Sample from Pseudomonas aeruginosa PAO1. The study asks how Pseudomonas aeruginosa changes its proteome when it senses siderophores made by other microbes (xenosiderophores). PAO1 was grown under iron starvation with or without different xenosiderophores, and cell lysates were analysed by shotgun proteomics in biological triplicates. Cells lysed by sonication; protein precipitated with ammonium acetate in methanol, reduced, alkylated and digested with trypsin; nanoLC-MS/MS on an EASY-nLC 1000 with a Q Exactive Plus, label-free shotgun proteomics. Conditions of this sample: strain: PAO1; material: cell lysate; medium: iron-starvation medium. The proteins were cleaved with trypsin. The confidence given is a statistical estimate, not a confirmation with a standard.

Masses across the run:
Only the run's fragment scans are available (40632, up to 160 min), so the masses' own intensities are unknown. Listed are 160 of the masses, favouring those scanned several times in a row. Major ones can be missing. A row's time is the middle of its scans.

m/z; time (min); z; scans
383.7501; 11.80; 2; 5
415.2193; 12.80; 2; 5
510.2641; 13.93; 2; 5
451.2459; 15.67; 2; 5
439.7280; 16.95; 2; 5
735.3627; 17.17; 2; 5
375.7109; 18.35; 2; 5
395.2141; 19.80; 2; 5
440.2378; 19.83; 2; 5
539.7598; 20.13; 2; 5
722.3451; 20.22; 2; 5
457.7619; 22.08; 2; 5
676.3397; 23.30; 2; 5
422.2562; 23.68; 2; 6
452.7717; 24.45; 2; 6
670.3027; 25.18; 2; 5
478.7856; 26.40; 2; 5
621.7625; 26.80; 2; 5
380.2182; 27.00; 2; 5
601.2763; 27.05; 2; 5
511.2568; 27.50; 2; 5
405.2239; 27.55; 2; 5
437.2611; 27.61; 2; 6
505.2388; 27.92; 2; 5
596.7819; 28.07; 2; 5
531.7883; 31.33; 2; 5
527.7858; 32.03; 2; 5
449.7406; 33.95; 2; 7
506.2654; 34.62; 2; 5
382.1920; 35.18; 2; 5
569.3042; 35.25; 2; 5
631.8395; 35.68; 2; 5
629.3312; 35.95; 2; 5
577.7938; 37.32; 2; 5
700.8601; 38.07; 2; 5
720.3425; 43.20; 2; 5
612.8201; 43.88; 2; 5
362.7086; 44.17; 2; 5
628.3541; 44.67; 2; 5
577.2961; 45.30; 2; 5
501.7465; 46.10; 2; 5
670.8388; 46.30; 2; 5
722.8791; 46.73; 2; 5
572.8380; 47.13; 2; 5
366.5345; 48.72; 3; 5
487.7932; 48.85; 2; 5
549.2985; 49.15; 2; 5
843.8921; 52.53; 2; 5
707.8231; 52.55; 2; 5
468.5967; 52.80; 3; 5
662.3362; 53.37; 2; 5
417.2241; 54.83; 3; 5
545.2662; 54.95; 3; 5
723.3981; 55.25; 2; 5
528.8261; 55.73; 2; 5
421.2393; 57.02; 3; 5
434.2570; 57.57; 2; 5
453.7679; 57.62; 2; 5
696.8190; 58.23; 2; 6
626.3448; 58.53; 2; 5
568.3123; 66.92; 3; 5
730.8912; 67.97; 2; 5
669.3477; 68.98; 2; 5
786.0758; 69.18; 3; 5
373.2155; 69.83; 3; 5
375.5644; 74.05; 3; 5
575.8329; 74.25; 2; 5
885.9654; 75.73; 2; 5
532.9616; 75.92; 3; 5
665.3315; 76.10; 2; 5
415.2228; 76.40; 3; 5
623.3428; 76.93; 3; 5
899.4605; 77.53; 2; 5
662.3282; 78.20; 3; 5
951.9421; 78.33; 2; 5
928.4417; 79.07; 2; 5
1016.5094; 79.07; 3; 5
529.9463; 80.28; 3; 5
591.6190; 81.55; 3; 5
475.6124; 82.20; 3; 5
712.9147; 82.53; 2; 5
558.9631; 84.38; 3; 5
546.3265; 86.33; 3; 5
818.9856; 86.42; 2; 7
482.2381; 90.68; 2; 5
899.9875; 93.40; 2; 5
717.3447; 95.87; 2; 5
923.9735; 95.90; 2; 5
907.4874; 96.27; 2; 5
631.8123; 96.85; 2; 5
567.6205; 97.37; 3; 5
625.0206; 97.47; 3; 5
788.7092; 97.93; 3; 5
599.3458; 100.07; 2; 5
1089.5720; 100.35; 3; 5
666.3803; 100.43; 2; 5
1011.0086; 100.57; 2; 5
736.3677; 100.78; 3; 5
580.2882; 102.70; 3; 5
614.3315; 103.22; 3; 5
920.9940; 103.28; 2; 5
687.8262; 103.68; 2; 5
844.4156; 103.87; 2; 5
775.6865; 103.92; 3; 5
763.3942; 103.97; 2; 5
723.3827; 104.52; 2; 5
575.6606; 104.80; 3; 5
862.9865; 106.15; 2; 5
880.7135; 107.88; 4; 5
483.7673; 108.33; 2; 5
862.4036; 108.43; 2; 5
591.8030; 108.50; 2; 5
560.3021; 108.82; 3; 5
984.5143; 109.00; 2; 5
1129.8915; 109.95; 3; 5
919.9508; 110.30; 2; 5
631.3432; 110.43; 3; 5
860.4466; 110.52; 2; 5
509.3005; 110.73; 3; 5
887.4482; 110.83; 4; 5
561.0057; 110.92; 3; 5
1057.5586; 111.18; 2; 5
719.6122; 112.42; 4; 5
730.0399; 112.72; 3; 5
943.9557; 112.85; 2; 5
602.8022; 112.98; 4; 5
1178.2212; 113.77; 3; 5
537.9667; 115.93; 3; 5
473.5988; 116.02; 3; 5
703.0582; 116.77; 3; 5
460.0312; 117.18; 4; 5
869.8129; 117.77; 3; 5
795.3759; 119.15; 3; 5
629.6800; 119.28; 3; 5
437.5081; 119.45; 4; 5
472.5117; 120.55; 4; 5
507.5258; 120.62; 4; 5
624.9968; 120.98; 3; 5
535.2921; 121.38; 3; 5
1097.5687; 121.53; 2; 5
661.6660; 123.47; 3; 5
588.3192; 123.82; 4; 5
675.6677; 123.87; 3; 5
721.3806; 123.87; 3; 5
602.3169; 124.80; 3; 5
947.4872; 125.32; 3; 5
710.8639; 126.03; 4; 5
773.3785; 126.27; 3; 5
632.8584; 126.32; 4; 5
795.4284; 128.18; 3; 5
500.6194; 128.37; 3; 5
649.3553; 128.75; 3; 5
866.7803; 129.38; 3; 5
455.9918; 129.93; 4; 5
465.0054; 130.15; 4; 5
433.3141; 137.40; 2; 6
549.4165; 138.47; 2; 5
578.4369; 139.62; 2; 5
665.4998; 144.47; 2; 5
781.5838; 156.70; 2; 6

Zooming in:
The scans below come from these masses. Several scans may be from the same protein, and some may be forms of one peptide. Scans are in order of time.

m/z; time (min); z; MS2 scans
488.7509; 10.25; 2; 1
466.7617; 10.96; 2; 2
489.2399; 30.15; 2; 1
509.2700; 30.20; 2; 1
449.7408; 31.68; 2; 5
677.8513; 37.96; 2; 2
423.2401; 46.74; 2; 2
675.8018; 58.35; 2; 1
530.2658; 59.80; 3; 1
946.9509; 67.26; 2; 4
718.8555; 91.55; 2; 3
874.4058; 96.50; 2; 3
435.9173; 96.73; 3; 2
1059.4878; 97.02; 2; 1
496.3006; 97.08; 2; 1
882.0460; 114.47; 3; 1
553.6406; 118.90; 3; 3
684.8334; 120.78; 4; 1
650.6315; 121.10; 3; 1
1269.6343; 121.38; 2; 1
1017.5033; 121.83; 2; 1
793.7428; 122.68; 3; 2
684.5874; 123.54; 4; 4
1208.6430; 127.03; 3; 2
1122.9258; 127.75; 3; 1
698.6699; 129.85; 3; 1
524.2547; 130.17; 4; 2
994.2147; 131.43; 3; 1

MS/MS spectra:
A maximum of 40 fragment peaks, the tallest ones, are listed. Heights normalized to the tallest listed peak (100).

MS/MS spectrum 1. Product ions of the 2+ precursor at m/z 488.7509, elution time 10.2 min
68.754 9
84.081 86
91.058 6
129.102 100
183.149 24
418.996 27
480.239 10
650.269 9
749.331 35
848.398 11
Sequence: KVVDKGSDE
How sure: probable
Close rivals: n/a
From: Large ribosomal subunit protein bL32 (rpmF, Q9HZN4)
Annotation:
650.27,y6
749.33,y7 +V
848.40,y8 +V
480.24,precursor-NH3(2+)
84.08,imm K-NH3

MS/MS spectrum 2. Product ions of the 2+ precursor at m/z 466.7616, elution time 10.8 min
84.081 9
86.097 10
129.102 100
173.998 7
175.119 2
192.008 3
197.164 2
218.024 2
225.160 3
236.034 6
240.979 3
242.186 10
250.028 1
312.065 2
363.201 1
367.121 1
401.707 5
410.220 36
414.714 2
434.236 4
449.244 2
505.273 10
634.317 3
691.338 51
Sequence: LKGEAASTR
How sure: secure
Close rivals: n/a
From: Probable outer membrane protein (PA1041, Q9I4T3)
Annotation:
175.12,y1 +R
363.20,y3 +ST
434.24,y4 +A
505.27,y5 +A
634.32,y6 +E
691.34,y7 +G
410.22,y8(2+) +K
242.19,b2 +LK
401.71,y8-NH3(2+)
225.16,b2-NH3
84.08,imm K-NH3
86.10,imm L/I

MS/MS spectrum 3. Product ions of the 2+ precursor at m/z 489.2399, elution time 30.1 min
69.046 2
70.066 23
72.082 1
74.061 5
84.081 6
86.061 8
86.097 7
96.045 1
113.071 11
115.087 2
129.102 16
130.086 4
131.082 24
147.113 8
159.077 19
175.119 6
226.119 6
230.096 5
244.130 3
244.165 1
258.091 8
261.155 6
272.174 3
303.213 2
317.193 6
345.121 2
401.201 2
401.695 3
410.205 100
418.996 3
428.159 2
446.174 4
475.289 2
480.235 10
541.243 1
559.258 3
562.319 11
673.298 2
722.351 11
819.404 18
Sequence: GTPC[+57.0215]STLNK
How sure: secure
Close rivals: n/a
From: Probable acyl-CoA thiolase (PA2553, Q9I0T1)
Annotation:
147.11,y1 +K
261.16,y2 +N
475.29,y4 +TL
562.32,y5 +S
722.35,y6 +C[+57.0215]
819.40,y7 +P
410.21,y7(2+)
159.08,b2 +GT
129.10,y1-H2O
130.09,y1-NH3
244.13,y2-NH3
401.20,y7-H2O(2+)
401.70,y7-NH3(2+)
131.08,a2
480.24,precursor-H2O(2+)
230.10,int(PC[+57.0215]-CO)
258.09,int(PC[+57.0215])
345.12,int(PC[+57.0215]S)
446.17,int(TPC[+57.0215]S)
559.26,int(PC[+57.0215]STL)
673.30,int(PC[+57.0215]STLN)
70.07,imm P
74.06,imm T
84.08,imm K-NH3
86.10,imm L/I

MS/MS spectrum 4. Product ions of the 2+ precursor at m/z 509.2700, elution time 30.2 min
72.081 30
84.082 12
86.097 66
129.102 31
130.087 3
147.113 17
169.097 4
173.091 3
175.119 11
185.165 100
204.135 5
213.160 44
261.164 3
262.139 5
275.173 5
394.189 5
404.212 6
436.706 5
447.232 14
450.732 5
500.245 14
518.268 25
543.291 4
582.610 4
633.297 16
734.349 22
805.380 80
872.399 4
Sequence: VIATDAGSQR
How sure: secure
Close rivals: n/a
From: UPF0033 domain-containing protein (PA1006, Q9I4W7)
Annotation:
175.12,y1 +R
447.23,y4 +GSQ
518.27,y5 +A
633.30,y6 +D
734.35,y7 +T
805.38,y8 +A
213.16,b2 +VI
394.19,y8-H2O(2+)
450.73,y9-H2O(2+)
185.17,a2
173.09,int(AT)
72.08,imm V
86.10,imm L/I

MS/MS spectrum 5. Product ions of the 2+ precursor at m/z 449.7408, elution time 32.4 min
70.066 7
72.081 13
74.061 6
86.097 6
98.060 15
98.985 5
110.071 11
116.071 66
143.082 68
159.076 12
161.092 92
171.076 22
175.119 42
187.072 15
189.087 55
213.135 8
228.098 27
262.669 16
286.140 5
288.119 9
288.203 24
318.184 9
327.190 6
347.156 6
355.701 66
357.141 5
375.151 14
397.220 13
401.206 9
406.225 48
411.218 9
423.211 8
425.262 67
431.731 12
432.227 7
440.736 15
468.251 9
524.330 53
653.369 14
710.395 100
Sequence: STGEVHLR
How sure: secure
Close rivals: n/a
From: Large ribosomal subunit protein bL32 (rpmF, Q9HZN4)
Annotation:
175.12,y1 +R
288.20,y2 +L
425.26,y3 +H
524.33,y4 +V
262.67,y4(2+)
653.37,y5 +E
327.19,y5(2+)
710.40,y6 +G
355.70,y6(2+)
406.23,y7(2+) +T
189.09,b2 +ST
375.15,b4 +GE
318.18,y5-H2O(2+)
397.22,y7-H2O(2+)
171.08,b2-H2O
228.10,b3-H2O
357.14,b4-H2O
161.09,a2
347.16,a4
440.74,precursor-H2O(2+)
159.08,int(TG)
187.07,int(GE)
286.14,int(GEV)
288.12,int(TGE)
72.08,imm V
74.06,imm T
86.10,imm L/I
110.07,imm H

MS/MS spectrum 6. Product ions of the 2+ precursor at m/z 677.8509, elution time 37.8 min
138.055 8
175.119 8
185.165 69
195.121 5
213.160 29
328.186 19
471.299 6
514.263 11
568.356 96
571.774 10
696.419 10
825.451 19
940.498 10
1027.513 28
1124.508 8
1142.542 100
Sequence: LVDSDEQPPKAR
How sure: secure
Close rivals: n/a
From: Probable acyl-CoA thiolase (PA2553, Q9I0T1)
Annotation:
175.12,y1 +R
471.30,y4 +PKA
568.36,y5 +P
696.42,y6 +Q
825.45,y7 +E
1027.51,y9 +SD
514.26,y9(2+)
1142.54,y10 +D
571.77,y10(2+)
213.16,b2 +LV
328.19,b3 +D
185.17,a2

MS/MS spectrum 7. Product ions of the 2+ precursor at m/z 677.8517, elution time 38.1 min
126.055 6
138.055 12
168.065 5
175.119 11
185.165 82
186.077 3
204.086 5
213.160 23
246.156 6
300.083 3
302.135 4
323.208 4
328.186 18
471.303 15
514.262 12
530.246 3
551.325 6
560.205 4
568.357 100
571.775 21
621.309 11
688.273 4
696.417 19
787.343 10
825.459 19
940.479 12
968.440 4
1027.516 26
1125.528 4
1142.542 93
Same precursor as scan 6 and at about the same time. The peaks in common include that scan's y4, y5, y6, y7, y9, y9(2+), y10 and y10(2+).
Sequence: LVDSDEQPPKAR
How sure: secure
Close rivals: n/a
From: Probable acyl-CoA thiolase (PA2553, Q9I0T1)
Annotation:
175.12,y1 +R
246.16,y2 +A
471.30,y4 +PK
568.36,y5 +P
696.42,y6 +Q
825.46,y7 +E
940.48,y8 +D
1027.52,y9 +S
514.26,y9(2+)
1142.54,y10 +D
571.78,y10(2+)
621.31,y11(2+) +V
213.16,b2 +LV
328.19,b3 +D
530.25,b5 +SD
787.34,b7 +EQ
551.33,y5-NH3
185.17,a2
302.14,int(VDS)
323.21,int(PPK)

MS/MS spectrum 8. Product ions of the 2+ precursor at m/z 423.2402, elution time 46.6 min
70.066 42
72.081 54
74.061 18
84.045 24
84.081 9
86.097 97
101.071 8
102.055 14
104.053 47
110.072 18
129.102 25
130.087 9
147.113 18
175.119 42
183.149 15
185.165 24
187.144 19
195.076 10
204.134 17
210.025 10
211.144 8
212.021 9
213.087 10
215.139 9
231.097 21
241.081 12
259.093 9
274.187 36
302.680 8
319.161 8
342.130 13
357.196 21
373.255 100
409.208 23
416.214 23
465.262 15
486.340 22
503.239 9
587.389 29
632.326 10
Sequence: EETIVVR
How sure: secure
Close rivals: n/a
From: Probable outer membrane protein (PA1041, Q9I4T3)
Annotation:
175.12,y1 +R
274.19,y2 +V
373.26,y3 +V
486.34,y4 +I
587.39,y5 +T
259.09,b2 +EE
241.08,b2-H2O
342.13,b3-H2O
102.06,a1
231.10,a2
187.14,int(TI-CO)
215.14,int(TI)
72.08,imm V
74.06,imm T
84.05,imm E-H2O
86.10,imm L/I

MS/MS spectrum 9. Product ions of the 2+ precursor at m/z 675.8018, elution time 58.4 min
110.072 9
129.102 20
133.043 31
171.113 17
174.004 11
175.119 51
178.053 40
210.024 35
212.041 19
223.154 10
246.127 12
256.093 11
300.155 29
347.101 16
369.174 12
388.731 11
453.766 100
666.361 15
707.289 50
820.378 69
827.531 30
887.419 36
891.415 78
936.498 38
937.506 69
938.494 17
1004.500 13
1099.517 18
Sequence: GEC[+57.0215]LAIDDSSQR
How sure: probable
Close rivals: n/a
From: DUF2300 domain-containing protein (PA4488, Q9HVT3)
Annotation:
175.12,y1 +R
707.29,y6
820.38,y7 +I
891.42,y8 +A
1004.50,y9 +L
347.10,b3 +GEC[+57.0215]
300.16,int(AID)
133.04,imm C(cam)

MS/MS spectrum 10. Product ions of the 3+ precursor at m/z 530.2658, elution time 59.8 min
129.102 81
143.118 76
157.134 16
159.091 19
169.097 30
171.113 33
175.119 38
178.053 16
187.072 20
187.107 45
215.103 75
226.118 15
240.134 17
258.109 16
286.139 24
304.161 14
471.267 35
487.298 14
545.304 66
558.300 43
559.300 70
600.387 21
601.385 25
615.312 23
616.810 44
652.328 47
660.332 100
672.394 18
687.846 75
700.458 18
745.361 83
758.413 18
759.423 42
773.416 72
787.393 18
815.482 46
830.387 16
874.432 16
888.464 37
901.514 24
Sequence: VDAADSEKLN[+0.9840]GIAER
How sure: secure
Close rivals: n/a
From: Probable outer membrane protein (PA1041, Q9I4T3)
Annotation:
175.12,y1 +R
304.16,y2 +E
545.30,y5 +GIA
660.33,y6 +N[+0.9840]
773.42,y7 +L
901.51,y8 +K
559.30,y10(2+) +SE
616.81,y11(2+) +D
652.33,y12(2+) +A
687.85,y13(2+) +A
745.36,y14(2+) +D
215.10,b2 +VD
286.14,b3 +A
187.11,a2
143.12,int(GI-CO)
171.11,int(GI)
187.07,int(DA)
258.11,int(DAA)

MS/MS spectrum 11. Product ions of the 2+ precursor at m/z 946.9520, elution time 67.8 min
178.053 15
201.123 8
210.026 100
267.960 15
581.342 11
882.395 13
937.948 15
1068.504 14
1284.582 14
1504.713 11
Sequence: LSITGHTDSVGSDAYNQK
How sure: probable
Close rivals: n/a
From: Probable outer membrane protein (PA1041, Q9I4T3)
Annotation:
882.40,y8
1068.50,y10 +SV
1284.58,y12 +TD
201.12,b2 +LS
1504.71,b15
937.95,precursor-H2O(2+)

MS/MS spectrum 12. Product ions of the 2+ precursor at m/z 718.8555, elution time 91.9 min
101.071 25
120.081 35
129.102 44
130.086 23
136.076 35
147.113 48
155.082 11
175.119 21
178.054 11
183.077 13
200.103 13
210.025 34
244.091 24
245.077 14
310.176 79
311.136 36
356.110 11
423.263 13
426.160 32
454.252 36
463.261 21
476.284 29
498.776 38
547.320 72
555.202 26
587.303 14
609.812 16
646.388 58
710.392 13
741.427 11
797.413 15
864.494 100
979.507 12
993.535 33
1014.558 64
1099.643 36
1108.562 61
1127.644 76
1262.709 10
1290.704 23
Sequence: EAQDEFAVASLTR
How sure: secure
Close rivals: n/a
From: Probable acyl-CoA thiolase (PA2553, Q9I0T1)
Annotation:
175.12,y1 +R
476.28,y4 +SLT
547.32,y5 +A
646.39,y6 +V
864.49,y8 +FA
993.54,y9 +E
1108.56,y10 +D
609.81,y11-H2O(2+)
183.08,b2-H2O
311.14,b3-H2O
426.16,b4-H2O
555.20,b5-H2O
200.10,int(AQ)
244.09,int(QD)
245.08,int(DE)
101.07,imm Q
120.08,imm F
Probable second peptide in the scan: RQETLLTTAIYK [z=2] - y1 147.11, y2 310.18, y3 423.26, b6 741.43, b9 1014.56, b10 1127.64, b11 1290.70

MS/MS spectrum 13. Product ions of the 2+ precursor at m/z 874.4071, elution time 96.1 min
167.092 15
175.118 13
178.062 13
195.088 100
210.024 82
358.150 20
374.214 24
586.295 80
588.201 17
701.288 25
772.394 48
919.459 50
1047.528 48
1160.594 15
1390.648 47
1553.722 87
Sequence: GHYDDLQFSVPDAQR
How sure: secure
Close rivals: n/a
From: N-acetyl-gamma-glutamyl-phosphate reductase (argC, Q9I5Q9)
Annotation:
175.12,y1 +R
374.21,y3 +AQ
586.30,y5 +PD
772.39,y7 +SV
919.46,y8 +F
1047.53,y9 +Q
1160.59,y10 +L
1390.65,y12 +DD
1553.72,y13 +Y
195.09,b2 +GH
358.15,b3 +Y
588.20,b5 +DD
701.29,b6 +L
167.09,a2

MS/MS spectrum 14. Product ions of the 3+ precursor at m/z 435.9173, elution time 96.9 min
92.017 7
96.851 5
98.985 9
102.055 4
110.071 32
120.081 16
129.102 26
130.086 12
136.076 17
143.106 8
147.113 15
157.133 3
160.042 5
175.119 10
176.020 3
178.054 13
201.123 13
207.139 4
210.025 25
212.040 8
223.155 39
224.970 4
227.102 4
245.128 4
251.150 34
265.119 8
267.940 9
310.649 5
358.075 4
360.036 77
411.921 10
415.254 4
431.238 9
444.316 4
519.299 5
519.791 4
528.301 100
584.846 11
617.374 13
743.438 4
Sequence: HLPEISQGLRR
How sure: probable
Close rivals: n/a
From: N-acetyl-gamma-glutamyl-phosphate reductase (argC, Q9I5Q9)
Annotation:
175.12,y1 +R
415.25,y7(2+)
528.30,y9(2+) +PE
584.85,y10(2+) +L
251.15,b2 +HL
519.30,y9-H2O(2+)
519.79,y9-NH3(2+)
223.16,a2
201.12,int(IS)
227.10,int(PE)
102.06,imm E
110.07,imm H

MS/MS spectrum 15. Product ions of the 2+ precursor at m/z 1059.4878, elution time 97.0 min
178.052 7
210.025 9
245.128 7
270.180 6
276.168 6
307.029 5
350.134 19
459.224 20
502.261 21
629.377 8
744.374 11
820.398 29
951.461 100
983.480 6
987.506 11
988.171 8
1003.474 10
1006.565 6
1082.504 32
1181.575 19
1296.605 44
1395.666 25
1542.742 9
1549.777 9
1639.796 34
Sequence: YADEPFVDVMPAGSHPETR
How sure: secure
Close rivals: n/a
From: N-acetyl-gamma-glutamyl-phosphate reductase (argC, Q9I5Q9)
Annotation:
276.17,y2 +TR
502.26,y4 +PE
951.46,y9
1082.50,y10 +M
1181.58,y11 +V
1296.61,y12 +D
1395.67,y13 +V
1542.74,y14 +F
1639.80,y15 +P
820.40,y15(2+)
350.13,b3 +YAD
245.13,int(PF)
459.22,int(PFVD)

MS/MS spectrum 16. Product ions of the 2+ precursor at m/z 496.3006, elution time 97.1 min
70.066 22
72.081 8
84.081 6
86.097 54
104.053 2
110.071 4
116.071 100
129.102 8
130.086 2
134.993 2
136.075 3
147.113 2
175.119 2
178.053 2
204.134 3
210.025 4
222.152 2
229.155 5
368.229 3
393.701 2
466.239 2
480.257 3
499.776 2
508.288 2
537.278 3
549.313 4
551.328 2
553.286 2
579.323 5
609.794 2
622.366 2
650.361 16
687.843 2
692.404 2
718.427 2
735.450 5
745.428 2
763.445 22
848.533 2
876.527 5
Sequence: LGLSHAALLP
How sure: secure
Close rivals: n/a
From: N-acetyl-gamma-glutamyl-phosphate reductase (argC, Q9I5Q9)
Annotation:
116.07,y1 +P
229.16,y2 +L
508.29,b5
579.32,b6 +A
650.36,b7 +A
763.45,b8 +L
876.53,b9 +L
745.43,b8-H2O
551.33,a6
622.37,a7
735.45,a8
848.53,a9
70.07,imm P
86.10,imm L/I
110.07,imm H

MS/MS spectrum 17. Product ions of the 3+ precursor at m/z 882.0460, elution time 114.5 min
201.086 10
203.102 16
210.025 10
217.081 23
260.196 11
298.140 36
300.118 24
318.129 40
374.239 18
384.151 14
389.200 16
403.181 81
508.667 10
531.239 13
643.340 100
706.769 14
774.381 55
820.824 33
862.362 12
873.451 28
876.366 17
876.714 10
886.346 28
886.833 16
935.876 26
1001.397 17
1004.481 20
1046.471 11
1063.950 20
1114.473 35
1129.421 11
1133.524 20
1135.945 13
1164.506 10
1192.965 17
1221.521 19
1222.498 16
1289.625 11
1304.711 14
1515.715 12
Sequence: no confident match

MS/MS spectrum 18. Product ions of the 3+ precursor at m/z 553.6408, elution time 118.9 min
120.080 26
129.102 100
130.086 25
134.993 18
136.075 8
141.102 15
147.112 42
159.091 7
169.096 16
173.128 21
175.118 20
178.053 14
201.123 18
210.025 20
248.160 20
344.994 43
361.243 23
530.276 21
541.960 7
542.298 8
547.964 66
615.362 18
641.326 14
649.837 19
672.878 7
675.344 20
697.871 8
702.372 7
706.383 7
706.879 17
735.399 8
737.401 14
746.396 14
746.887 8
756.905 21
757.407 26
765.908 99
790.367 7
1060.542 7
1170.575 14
Sequence: unknown

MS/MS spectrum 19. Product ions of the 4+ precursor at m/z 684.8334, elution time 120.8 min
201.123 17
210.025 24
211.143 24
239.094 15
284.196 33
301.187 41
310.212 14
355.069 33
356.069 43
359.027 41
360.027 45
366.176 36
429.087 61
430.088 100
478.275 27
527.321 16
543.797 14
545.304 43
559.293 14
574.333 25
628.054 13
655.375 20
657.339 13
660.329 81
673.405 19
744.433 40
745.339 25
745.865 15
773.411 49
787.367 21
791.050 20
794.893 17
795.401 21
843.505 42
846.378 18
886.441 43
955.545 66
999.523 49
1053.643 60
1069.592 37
Compared with scan 10, the neutral mass is about 1147.53 Da heavier. Recurring here: that scan's y5, y6, y7 and y10(2+).
Sequence: DLHFAFDSSKVDAADSEKLN[+0.9840]GIAER
How sure: probable
Close rivals: n/a
From: Probable outer membrane protein (PA1041, Q9I4T3)
Annotation:
545.30,y5
660.33,y6 +N[+0.9840]
773.41,y7 +L
559.29,y10(2+) +SEK
794.89,y15(2+)
791.05,y22(3+)
366.18,b3 +DLH
846.38,b7
201.12,a2
795.40,y15(2+) isotope

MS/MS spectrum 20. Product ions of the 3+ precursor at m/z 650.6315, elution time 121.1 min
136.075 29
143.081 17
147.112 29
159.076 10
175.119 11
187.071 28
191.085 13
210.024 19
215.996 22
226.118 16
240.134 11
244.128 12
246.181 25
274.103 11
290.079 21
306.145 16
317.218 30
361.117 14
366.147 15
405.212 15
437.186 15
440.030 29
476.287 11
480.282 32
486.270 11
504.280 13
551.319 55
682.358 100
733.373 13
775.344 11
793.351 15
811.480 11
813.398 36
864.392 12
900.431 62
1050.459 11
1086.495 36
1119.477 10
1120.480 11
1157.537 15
Sequence: VGSLFC[+57.0215]EAGESMMAYAVK
How sure: secure
Close rivals: n/a
From: N-acetyl-gamma-glutamyl-phosphate reductase (argC, Q9I5Q9)
Annotation:
147.11,y1 +K
246.18,y2 +V
317.22,y3 +A
480.28,y4 +Y
551.32,y5 +A
682.36,y6 +M
813.40,y7 +M
900.43,y8 +S
1086.50,y10 +GE
1157.54,y11 +A
244.13,b3 +VGS
504.28,b5 +LF
793.35,b7 +C[+57.0215]E
864.39,b8 +A
1050.46,b10 +GE
226.12,b3-H2O
486.27,b5-H2O
775.34,b7-H2O
1119.48,b11-H2O
476.29,a5
159.08,int(GE-CO)
187.07,int(GE)
274.10,int(GES)
290.08,int(C[+57.0215]E)
306.15,int(AYA)
361.12,int(C[+57.0215]EA)
366.15,int(MAY)
405.21,int(GSLF)
437.19,int(MAYA)
136.08,imm Y
1120.48,b11-H2O isotope

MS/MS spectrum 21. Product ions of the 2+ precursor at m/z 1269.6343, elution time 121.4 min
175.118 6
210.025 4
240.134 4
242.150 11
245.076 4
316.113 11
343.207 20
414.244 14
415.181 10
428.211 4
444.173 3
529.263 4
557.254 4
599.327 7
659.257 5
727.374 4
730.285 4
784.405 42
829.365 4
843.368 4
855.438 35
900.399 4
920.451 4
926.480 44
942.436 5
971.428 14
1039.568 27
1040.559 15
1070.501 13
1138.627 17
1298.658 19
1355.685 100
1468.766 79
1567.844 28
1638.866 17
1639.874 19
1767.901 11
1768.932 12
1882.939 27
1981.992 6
Sequence: LQADEVDEAVLGC[+57.0215]VLAAGQGQAPAR
How sure: secure
Close rivals: n/a
From: Probable acyl-CoA thiolase (PA2553, Q9I0T1)
Annotation:
175.12,y1 +R
343.21,y3 +PA
414.24,y4 +A
599.33,y6 +GQ
727.37,y7 +Q
784.41,y8 +G
855.44,y9 +A
926.48,y10 +A
1039.57,y11 +L
1138.63,y12 +V
1298.66,y13 +C[+57.0215]
1355.69,y14 +G
1468.77,y15 +L
1567.84,y16 +V
1638.87,y17 +A
1767.90,y18 +E
1882.94,y19 +D
1981.99,y20 +V
242.15,b2 +LQ
428.21,b4 +AD
557.25,b5 +E
900.40,b8 +VDE
971.43,b9 +A
1070.50,b10 +V
529.26,a5
240.13,int(APA)
245.08,int(DE)
316.11,int(ADE)
415.18,int(ADEV)
444.17,int(QADE)
1639.87,y17 isotope

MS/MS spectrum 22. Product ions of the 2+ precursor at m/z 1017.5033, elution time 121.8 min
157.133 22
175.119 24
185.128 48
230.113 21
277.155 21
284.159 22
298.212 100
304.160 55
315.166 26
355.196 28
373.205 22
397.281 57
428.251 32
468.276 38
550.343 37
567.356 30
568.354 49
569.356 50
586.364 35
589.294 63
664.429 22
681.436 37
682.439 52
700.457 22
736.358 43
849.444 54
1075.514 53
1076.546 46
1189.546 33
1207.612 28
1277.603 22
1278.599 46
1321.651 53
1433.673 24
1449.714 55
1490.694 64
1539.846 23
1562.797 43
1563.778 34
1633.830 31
Sequence: GASGQALQNMNILFGLDER
How sure: secure
Close rivals: n/a
From: N-acetyl-gamma-glutamyl-phosphate reductase (argC, Q9I5Q9)
Annotation:
175.12,y1 +R
304.16,y2 +E
589.29,y5 +GLD
736.36,y6 +F
849.44,y7 +L
1207.61,y10 +MNI
1321.65,y11 +N
1449.71,y12 +Q
1562.80,y13 +L
1633.83,y14 +A

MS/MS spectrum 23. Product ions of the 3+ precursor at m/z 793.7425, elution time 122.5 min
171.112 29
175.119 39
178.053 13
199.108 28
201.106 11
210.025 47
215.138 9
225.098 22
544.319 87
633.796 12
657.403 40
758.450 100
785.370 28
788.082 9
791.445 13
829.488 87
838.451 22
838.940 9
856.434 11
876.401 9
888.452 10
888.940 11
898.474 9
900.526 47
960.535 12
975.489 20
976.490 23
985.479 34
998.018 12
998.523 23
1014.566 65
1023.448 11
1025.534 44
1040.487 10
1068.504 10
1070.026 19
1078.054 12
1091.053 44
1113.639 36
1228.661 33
Sequence: TPMGGFLGDFKDVNAATLGAAAVR
How sure: secure
Close rivals: n/a
From: Probable acyl-CoA thiolase (PA2553, Q9I0T1)
Annotation:
175.12,y1 +R
544.32,y6
657.40,y7 +L
758.45,y8 +T
829.49,y9 +A
900.53,y10 +A
1014.57,y11 +N
1113.64,y12 +V
1228.66,y13 +D
838.45,y17(2+)
1025.53,y21(2+)
1091.05,y22(2+) +M
199.11,b2 +TP
876.40,b9
1023.45,b10 +F
633.80,b12(2+) +KD
171.11,a2
215.14,int(TL)

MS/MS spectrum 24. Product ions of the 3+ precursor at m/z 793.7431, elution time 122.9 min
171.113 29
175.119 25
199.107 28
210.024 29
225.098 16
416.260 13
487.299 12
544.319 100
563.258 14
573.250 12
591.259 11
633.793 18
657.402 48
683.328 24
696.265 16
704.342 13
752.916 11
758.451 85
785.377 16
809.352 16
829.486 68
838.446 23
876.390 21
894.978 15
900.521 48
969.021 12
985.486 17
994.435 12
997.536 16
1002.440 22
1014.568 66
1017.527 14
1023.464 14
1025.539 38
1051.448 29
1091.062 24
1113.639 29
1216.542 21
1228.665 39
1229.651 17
The same precursor as scan 23 and at about the same time. Recurring here: that scan's y9, y10, y11, y12, y13, y17(2+), y21(2+) and y22(2+).
Sequence: TPMGGFLGDFKDVNAATLGAAAVR
How sure: secure
Close rivals: n/a
From: Probable acyl-CoA thiolase (PA2553, Q9I0T1)
Annotation:
175.12,y1 +R
416.26,y4 +AAV
487.30,y5 +A
544.32,y6 +G
657.40,y7 +L
758.45,y8 +T
829.49,y9 +A
900.52,y10 +A
1014.57,y11 +N
1113.64,y12 +V
1228.67,y13 +D
838.45,y17(2+)
894.98,y18(2+) +L
1025.54,y21(2+) +GGF
1091.06,y22(2+) +M
199.11,b2 +TP
591.26,b6
704.34,b7 +L
876.39,b9 +GD
1023.46,b10 +F
633.79,b12(2+) +KD
683.33,b13(2+) +V
997.54,y11-NH3
573.25,b6-H2O
171.11,a2

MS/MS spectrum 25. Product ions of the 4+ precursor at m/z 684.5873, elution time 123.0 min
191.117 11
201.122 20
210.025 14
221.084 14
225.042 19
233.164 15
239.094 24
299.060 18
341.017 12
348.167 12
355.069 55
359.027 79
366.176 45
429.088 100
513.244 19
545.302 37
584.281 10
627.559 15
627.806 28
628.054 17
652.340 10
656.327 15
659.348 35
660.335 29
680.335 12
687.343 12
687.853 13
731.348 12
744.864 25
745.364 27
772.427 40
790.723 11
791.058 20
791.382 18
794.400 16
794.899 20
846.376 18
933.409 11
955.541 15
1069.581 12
Relative to scan 19, the neutral mass is about 0.98 Da lighter. Recurring here: that scan's b3, b7 and y5. Moved by the same mass, divided by the ion's charge: that scan's y6 to 659.35, y7 to 772.43, y15(2+) to 794.40, y22(3+) to 790.72.
Sequence: DLHFAFDSSKVDAADSEKLNGIAER
How sure: secure
Close rivals: n/a
From: Probable outer membrane protein (PA1041, Q9I4T3)
Annotation:
545.30,y5
659.35,y6 +N
772.43,y7 +L
744.86,y14(2+)
794.40,y15(2+) +V
790.72,y22(3+)
627.56,y23(4+) +H
366.18,b3 +DLH
513.24,b4 +F
584.28,b5 +A
731.35,b6 +F
846.38,b7 +D
933.41,b8 +S
348.17,b3-H2O
201.12,a2
680.34,precursor-NH3(4+)
627.81,y23(4+) isotope
628.05,y23(4+) 2nd isotope
745.36,y14(2+) isotope
791.06,y22(3+) isotope
794.90,y15(2+) isotope

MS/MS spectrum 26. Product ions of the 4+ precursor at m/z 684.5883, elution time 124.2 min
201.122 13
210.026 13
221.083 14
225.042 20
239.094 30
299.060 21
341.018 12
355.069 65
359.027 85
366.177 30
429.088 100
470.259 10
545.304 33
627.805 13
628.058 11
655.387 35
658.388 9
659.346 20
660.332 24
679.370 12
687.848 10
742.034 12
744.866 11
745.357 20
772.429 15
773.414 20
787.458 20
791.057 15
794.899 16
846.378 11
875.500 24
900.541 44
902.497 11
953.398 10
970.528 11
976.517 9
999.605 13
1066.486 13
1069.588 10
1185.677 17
The same precursor as scan 25. The peaks in common include that scan's b3, b7, y5, y6, y7 and y14(2+).
Sequence: DLHFAFDSSKVDAADSEKLNGIAER
How sure: probable
Close rivals: n/a
From: Probable outer membrane protein (PA1041, Q9I4T3)
Annotation:
545.30,y5
659.35,y6 +N
772.43,y7 +L
744.87,y14(2+)
366.18,b3 +DLH
846.38,b7
201.12,a2

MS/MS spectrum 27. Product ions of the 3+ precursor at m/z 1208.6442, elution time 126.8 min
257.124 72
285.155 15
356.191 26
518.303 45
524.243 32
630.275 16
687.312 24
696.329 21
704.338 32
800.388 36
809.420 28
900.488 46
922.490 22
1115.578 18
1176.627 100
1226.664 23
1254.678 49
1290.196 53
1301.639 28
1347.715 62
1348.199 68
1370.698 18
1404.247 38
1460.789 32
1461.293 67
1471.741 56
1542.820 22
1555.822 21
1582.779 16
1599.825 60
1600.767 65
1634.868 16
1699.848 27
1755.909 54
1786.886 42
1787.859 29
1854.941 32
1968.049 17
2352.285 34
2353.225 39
Sequence: ANAVANYLIDAGVPSSIIVGVQGLGESQPVADNKTR
How sure: probable
Close rivals: n/a
From: Probable outer membrane protein (PA1041, Q9I4T3)
Annotation:
518.30,y4
900.49,y8
1115.58,y10 +SQ
1301.64,y12 +GE
1471.74,y14 +GL
1599.83,y15 +Q
1755.91,y17 +GV
1854.94,y18 +V
1968.05,y19 +I
2352.29,y23
1176.63,y23(2+)
1254.68,y25(2+) +GV
1290.20,y26(2+) +A
1347.72,y27(2+) +D
1404.25,y28(2+) +I
1460.79,y29(2+) +L
1634.87,y32(2+) +ANY
257.12,b3 +ANA
356.19,b4 +V
704.34,b7 +ANY
1582.78,y15-NH3
524.24,b6-NH3
687.31,b7-NH3
800.39,b8-NH3
285.16,int(NAV)
1461.29,y29(2+) isotope

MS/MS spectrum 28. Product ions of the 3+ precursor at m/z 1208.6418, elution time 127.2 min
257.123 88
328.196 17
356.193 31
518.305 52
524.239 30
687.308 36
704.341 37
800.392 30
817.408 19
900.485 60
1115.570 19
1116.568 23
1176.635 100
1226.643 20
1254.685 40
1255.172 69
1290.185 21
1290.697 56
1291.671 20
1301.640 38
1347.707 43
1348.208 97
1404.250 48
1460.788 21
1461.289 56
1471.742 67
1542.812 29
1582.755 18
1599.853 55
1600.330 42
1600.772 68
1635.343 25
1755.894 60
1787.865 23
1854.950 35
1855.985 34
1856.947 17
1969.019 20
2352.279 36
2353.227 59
The same precursor as scan 27 and at about the same time. Shared peaks include that scan's y18, y23, y23(2+), y25(2+), y26(2+), y27(2+), y28(2+) and y29(2+).
Sequence: ANAVANYLIDAGVPSSIIVGVQGLGESQPVADNKTR
How sure: probable
Close rivals: n/a
From: Probable outer membrane protein (PA1041, Q9I4T3)
Annotation:
518.31,y4
900.49,y8
1115.57,y10 +SQ
1301.64,y12 +GE
1471.74,y14 +GL
800.39,y15(2+) +Q
1755.89,y17 +GV
1854.95,y18 +V
2352.28,y23
1176.64,y23(2+)
1254.69,y25(2+) +GV
1290.19,y26(2+) +A
1347.71,y27(2+) +D
1404.25,y28(2+) +I
1460.79,y29(2+) +L
257.12,b3 +ANA
356.19,b4 +V
704.34,b7 +ANY
817.41,b8 +L
1116.57,b11 +IDA
1582.76,y15-NH3
524.24,b6-NH3
687.31,b7-NH3
328.20,a4
1290.70,y26(2+) isotope
1348.21,y27(2+) isotope
1461.29,y29(2+) isotope

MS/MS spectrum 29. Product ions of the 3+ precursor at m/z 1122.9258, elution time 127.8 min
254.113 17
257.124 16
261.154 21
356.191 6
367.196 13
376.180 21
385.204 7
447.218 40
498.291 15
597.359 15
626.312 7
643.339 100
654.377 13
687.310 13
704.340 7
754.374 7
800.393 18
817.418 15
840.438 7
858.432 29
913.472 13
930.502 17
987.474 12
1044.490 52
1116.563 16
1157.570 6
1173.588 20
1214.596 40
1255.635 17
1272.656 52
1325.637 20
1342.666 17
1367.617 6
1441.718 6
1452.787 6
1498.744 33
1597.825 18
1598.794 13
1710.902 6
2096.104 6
Relative to scan 28, this peptide measures about 257.15 Da lighter. Shared peaks include that scan's b3, b4, b7, b8 and b11. Shifted by that mass: that scan's y4 to 261.15 (y2 here), y8 to 643.34 (y6 here), y10 to 858.43 (y8 here), y12 to 1044.49 (y10 here), y14 to 1214.60 (y12 here).
Sequence: ANAVANYLIDAGVPSSIIVGVQGLGESQPVADNK
How sure: secure
Close rivals: n/a
From: Probable outer membrane protein (PA1041, Q9I4T3)
Annotation:
261.15,y2 +NK
376.18,y3 +D
447.22,y4 +A
643.34,y6 +PV
858.43,y8 +SQ
987.47,y9 +E
1044.49,y10 +G
1157.57,y11 +L
1214.60,y12 +G
1342.67,y13 +Q
1441.72,y14 +V
1498.74,y15 +G
1597.83,y16 +V
1710.90,y17 +I
257.12,b3 +ANA
356.19,b4 +V
704.34,b7 +ANY
817.42,b8 +L
930.50,b9 +I
1116.56,b11 +DA
1173.59,b12 +G
1272.66,b13 +V
626.31,y6-NH3
754.37,y7-NH3
1325.64,y13-NH3
687.31,b7-NH3
800.39,b8-NH3
913.47,b9-NH3
1255.64,b13-NH3
385.20,int(PSSI)
498.29,int(PSSII)
597.36,int(PSSIIV)

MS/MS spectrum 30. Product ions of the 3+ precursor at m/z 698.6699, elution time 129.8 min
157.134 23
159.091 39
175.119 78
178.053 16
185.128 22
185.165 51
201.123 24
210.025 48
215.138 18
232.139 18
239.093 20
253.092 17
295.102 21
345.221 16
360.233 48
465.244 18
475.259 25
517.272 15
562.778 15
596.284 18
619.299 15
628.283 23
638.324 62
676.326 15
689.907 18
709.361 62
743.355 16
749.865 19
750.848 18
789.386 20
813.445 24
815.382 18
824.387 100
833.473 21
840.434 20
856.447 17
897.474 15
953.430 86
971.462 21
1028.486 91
Sequence: VLDHMFLDGLEDAYDKGR
How sure: secure
Close rivals: n/a
From: Probable acyl-CoA thiolase (PA2553, Q9I0T1)
Annotation:
175.12,y1 +R
232.14,y2 +G
360.23,y3 +K
475.26,y4 +D
638.32,y5 +Y
709.36,y6 +A
824.39,y7 +D
953.43,y8 +E
676.33,y12(2+)
749.87,y13(2+) +F
815.38,y14(2+) +M
465.24,b4
596.28,b5 +M
743.36,b6 +F
971.46,b8 +LD
1028.49,b9 +G
185.17,a2
253.09,int(DH)

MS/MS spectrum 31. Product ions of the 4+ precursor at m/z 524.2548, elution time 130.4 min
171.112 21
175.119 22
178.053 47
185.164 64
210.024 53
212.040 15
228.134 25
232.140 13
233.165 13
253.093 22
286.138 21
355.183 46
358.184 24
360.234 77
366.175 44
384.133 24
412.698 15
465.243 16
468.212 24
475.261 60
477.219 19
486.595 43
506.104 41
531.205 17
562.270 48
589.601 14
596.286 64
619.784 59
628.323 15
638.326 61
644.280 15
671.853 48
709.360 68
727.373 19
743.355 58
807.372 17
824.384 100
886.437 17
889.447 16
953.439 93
The same neutral mass as scan 30, in a different charge state. Recurring here: scan 30's y1, y2, y3, y4, y5, y6, y7 and y8.
Sequence: VLDHMFLDGLEDAYDKGR
How sure: secure
Close rivals: n/a
From: Probable acyl-CoA thiolase (PA2553, Q9I0T1)
Annotation:
175.12,y1 +R
232.14,y2 +G
360.23,y3 +K
475.26,y4 +D
638.33,y5 +Y
709.36,y6 +A
355.18,y6(2+)
824.38,y7 +D
412.70,y7(2+)
953.44,y8 +E
477.22,y8(2+)
562.27,y10(2+) +GL
619.78,y11(2+) +D
589.60,y15(3+)
465.24,b4
596.29,b5 +M
743.36,b6 +F
807.37,y7-NH3
468.21,y8-H2O(2+)
185.16,a2
171.11,int(GL)
253.09,int(DH)
286.14,int(LDG)
366.18,int(LDH)
384.13,int(DHM)
531.21,int(DHMF)

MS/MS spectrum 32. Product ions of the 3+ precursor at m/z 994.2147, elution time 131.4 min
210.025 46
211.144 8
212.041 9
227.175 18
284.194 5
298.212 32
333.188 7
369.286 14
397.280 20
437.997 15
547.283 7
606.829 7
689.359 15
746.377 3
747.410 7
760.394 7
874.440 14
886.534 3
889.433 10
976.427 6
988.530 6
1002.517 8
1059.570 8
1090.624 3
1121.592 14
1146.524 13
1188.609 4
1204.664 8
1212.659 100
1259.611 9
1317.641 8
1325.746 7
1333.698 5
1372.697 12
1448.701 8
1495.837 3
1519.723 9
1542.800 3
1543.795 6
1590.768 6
Sequence: LIAVPGC[+57.0215]YPTATQLGLIPLLEAGLADASR
How sure: secure
Close rivals: n/a
From: N-acetyl-gamma-glutamyl-phosphate reductase (argC, Q9I5Q9)
Annotation:
333.19,y3 +ASR
689.36,y7
760.39,y8 +A
889.43,y9 +E
1002.52,y10 +L
1212.66,y12 +PL
606.83,y12(2+)
1325.75,y13 +I
1495.84,y15 +GL
227.18,b2 +LI
298.21,b3 +A
397.28,b4 +V
874.44,b8
1372.70,b13
1542.80,b15 +LG
1333.70,y26-NH3(2+)
369.29,a4
988.53,precursor-NH3(3+)
211.14,int(IP)
284.19,int(IAV)
1543.80,b15 isotope

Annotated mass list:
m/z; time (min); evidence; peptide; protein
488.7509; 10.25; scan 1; KVVDKGSDE; rpmF
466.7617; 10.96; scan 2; LKGEAASTR; Probable outer membrane protein (Q9I4T3)
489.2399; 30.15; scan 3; GTPC[+57.0215]STLNK; Probable acyl-CoA thiolase (Q9I0T1)
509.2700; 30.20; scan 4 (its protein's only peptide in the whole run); VIATDAGSQR; UPF0033 domain-containing protein (Q9I4W7) (rests on one peptide)
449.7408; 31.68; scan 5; STGEVHLR; rpmF
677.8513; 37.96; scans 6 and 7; LVDSDEQPPKAR; Probable acyl-CoA thiolase (Q9I0T1)
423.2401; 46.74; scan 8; EETIVVR; Probable outer membrane protein (Q9I4T3)
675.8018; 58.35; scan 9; GEC[+57.0215]LAIDDSSQR; DUF2300 domain-containing protein (Q9HVT3)
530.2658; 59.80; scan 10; VDAADSEKLN[+0.9840]GIAER; Probable outer membrane protein (Q9I4T3)
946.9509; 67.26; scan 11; LSITGHTDSVGSDAYNQK; Probable outer membrane protein (Q9I4T3)
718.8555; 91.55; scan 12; EAQDEFAVASLTR; Probable acyl-CoA thiolase (Q9I0T1)
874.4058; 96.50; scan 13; GHYDDLQFSVPDAQR; argC
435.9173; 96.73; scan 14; HLPEISQGLRR; argC
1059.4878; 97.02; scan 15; YADEPFVDVMPAGSHPETR; argC
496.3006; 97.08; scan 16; LGLSHAALLP; argC
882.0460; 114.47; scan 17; unlabelled; -
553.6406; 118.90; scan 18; unlabelled; -
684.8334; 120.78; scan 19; DLHFAFDSSKVDAADSEKLN[+0.9840]GIAER; Probable outer membrane protein (Q9I4T3)
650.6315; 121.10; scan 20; VGSLFC[+57.0215]EAGESMMAYAVK; argC
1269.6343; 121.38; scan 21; LQADEVDEAVLGC[+57.0215]VLAAGQGQAPAR; Probable acyl-CoA thiolase (Q9I0T1)
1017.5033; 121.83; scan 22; GASGQALQNMNILFGLDER; argC
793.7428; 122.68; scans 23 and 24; TPMGGFLGDFKDVNAATLGAAAVR; Probable acyl-CoA thiolase (Q9I0T1)
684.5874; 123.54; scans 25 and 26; DLHFAFDSSKVDAADSEKLNGIAER; Probable outer membrane protein (Q9I4T3)
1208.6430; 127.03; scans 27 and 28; ANAVANYLIDAGVPSSIIVGVQGLGESQPVADNKTR; Probable outer membrane protein (Q9I4T3)
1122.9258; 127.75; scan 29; ANAVANYLIDAGVPSSIIVGVQGLGESQPVADNK; Probable outer membrane protein (Q9I4T3)
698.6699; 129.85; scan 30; VLDHMFLDGLEDAYDKGR; Probable acyl-CoA thiolase (Q9I0T1)
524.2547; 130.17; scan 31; VLDHMFLDGLEDAYDKGR; Probable acyl-CoA thiolase (Q9I0T1)
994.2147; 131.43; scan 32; LIAVPGC[+57.0215]YPTATQLGLIPLLEAGLADASR; argC

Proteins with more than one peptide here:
- Scans 1 and 5: 2 peptides of Large ribosomal subunit protein bL32 (rpmF, Q9HZN4). These scans cover residues 32-39 and 52-60 of its 60 residues.
- Scans 2, 8, 10, 11, 19, 25, 26, 27, 28 and 29: 7 peptides of Probable outer membrane protein (PA1041, Q9I4T3). These scans cover residues 95-153 and 159-194 of its 210 residues.
- Scans 3, 6, 7, 12, 21, 23, 24, 30 and 31: 6 peptides of Probable acyl-CoA thiolase (PA2553, Q9I0T1). These scans cover residues 15-38, 46-70, 81-89, 142-159, 177-189 and 216-227 of its 396 residues.
- Scans 13, 14, 15, 16, 20, 22 and 32: 7 peptides of N-acetyl-gamma-glutamyl-phosphate reductase (argC, Q9I5Q9). These scans cover residues 51-65, 144-172, 190-207, 211-221, 265-283 and 316-344 of its 344 residues.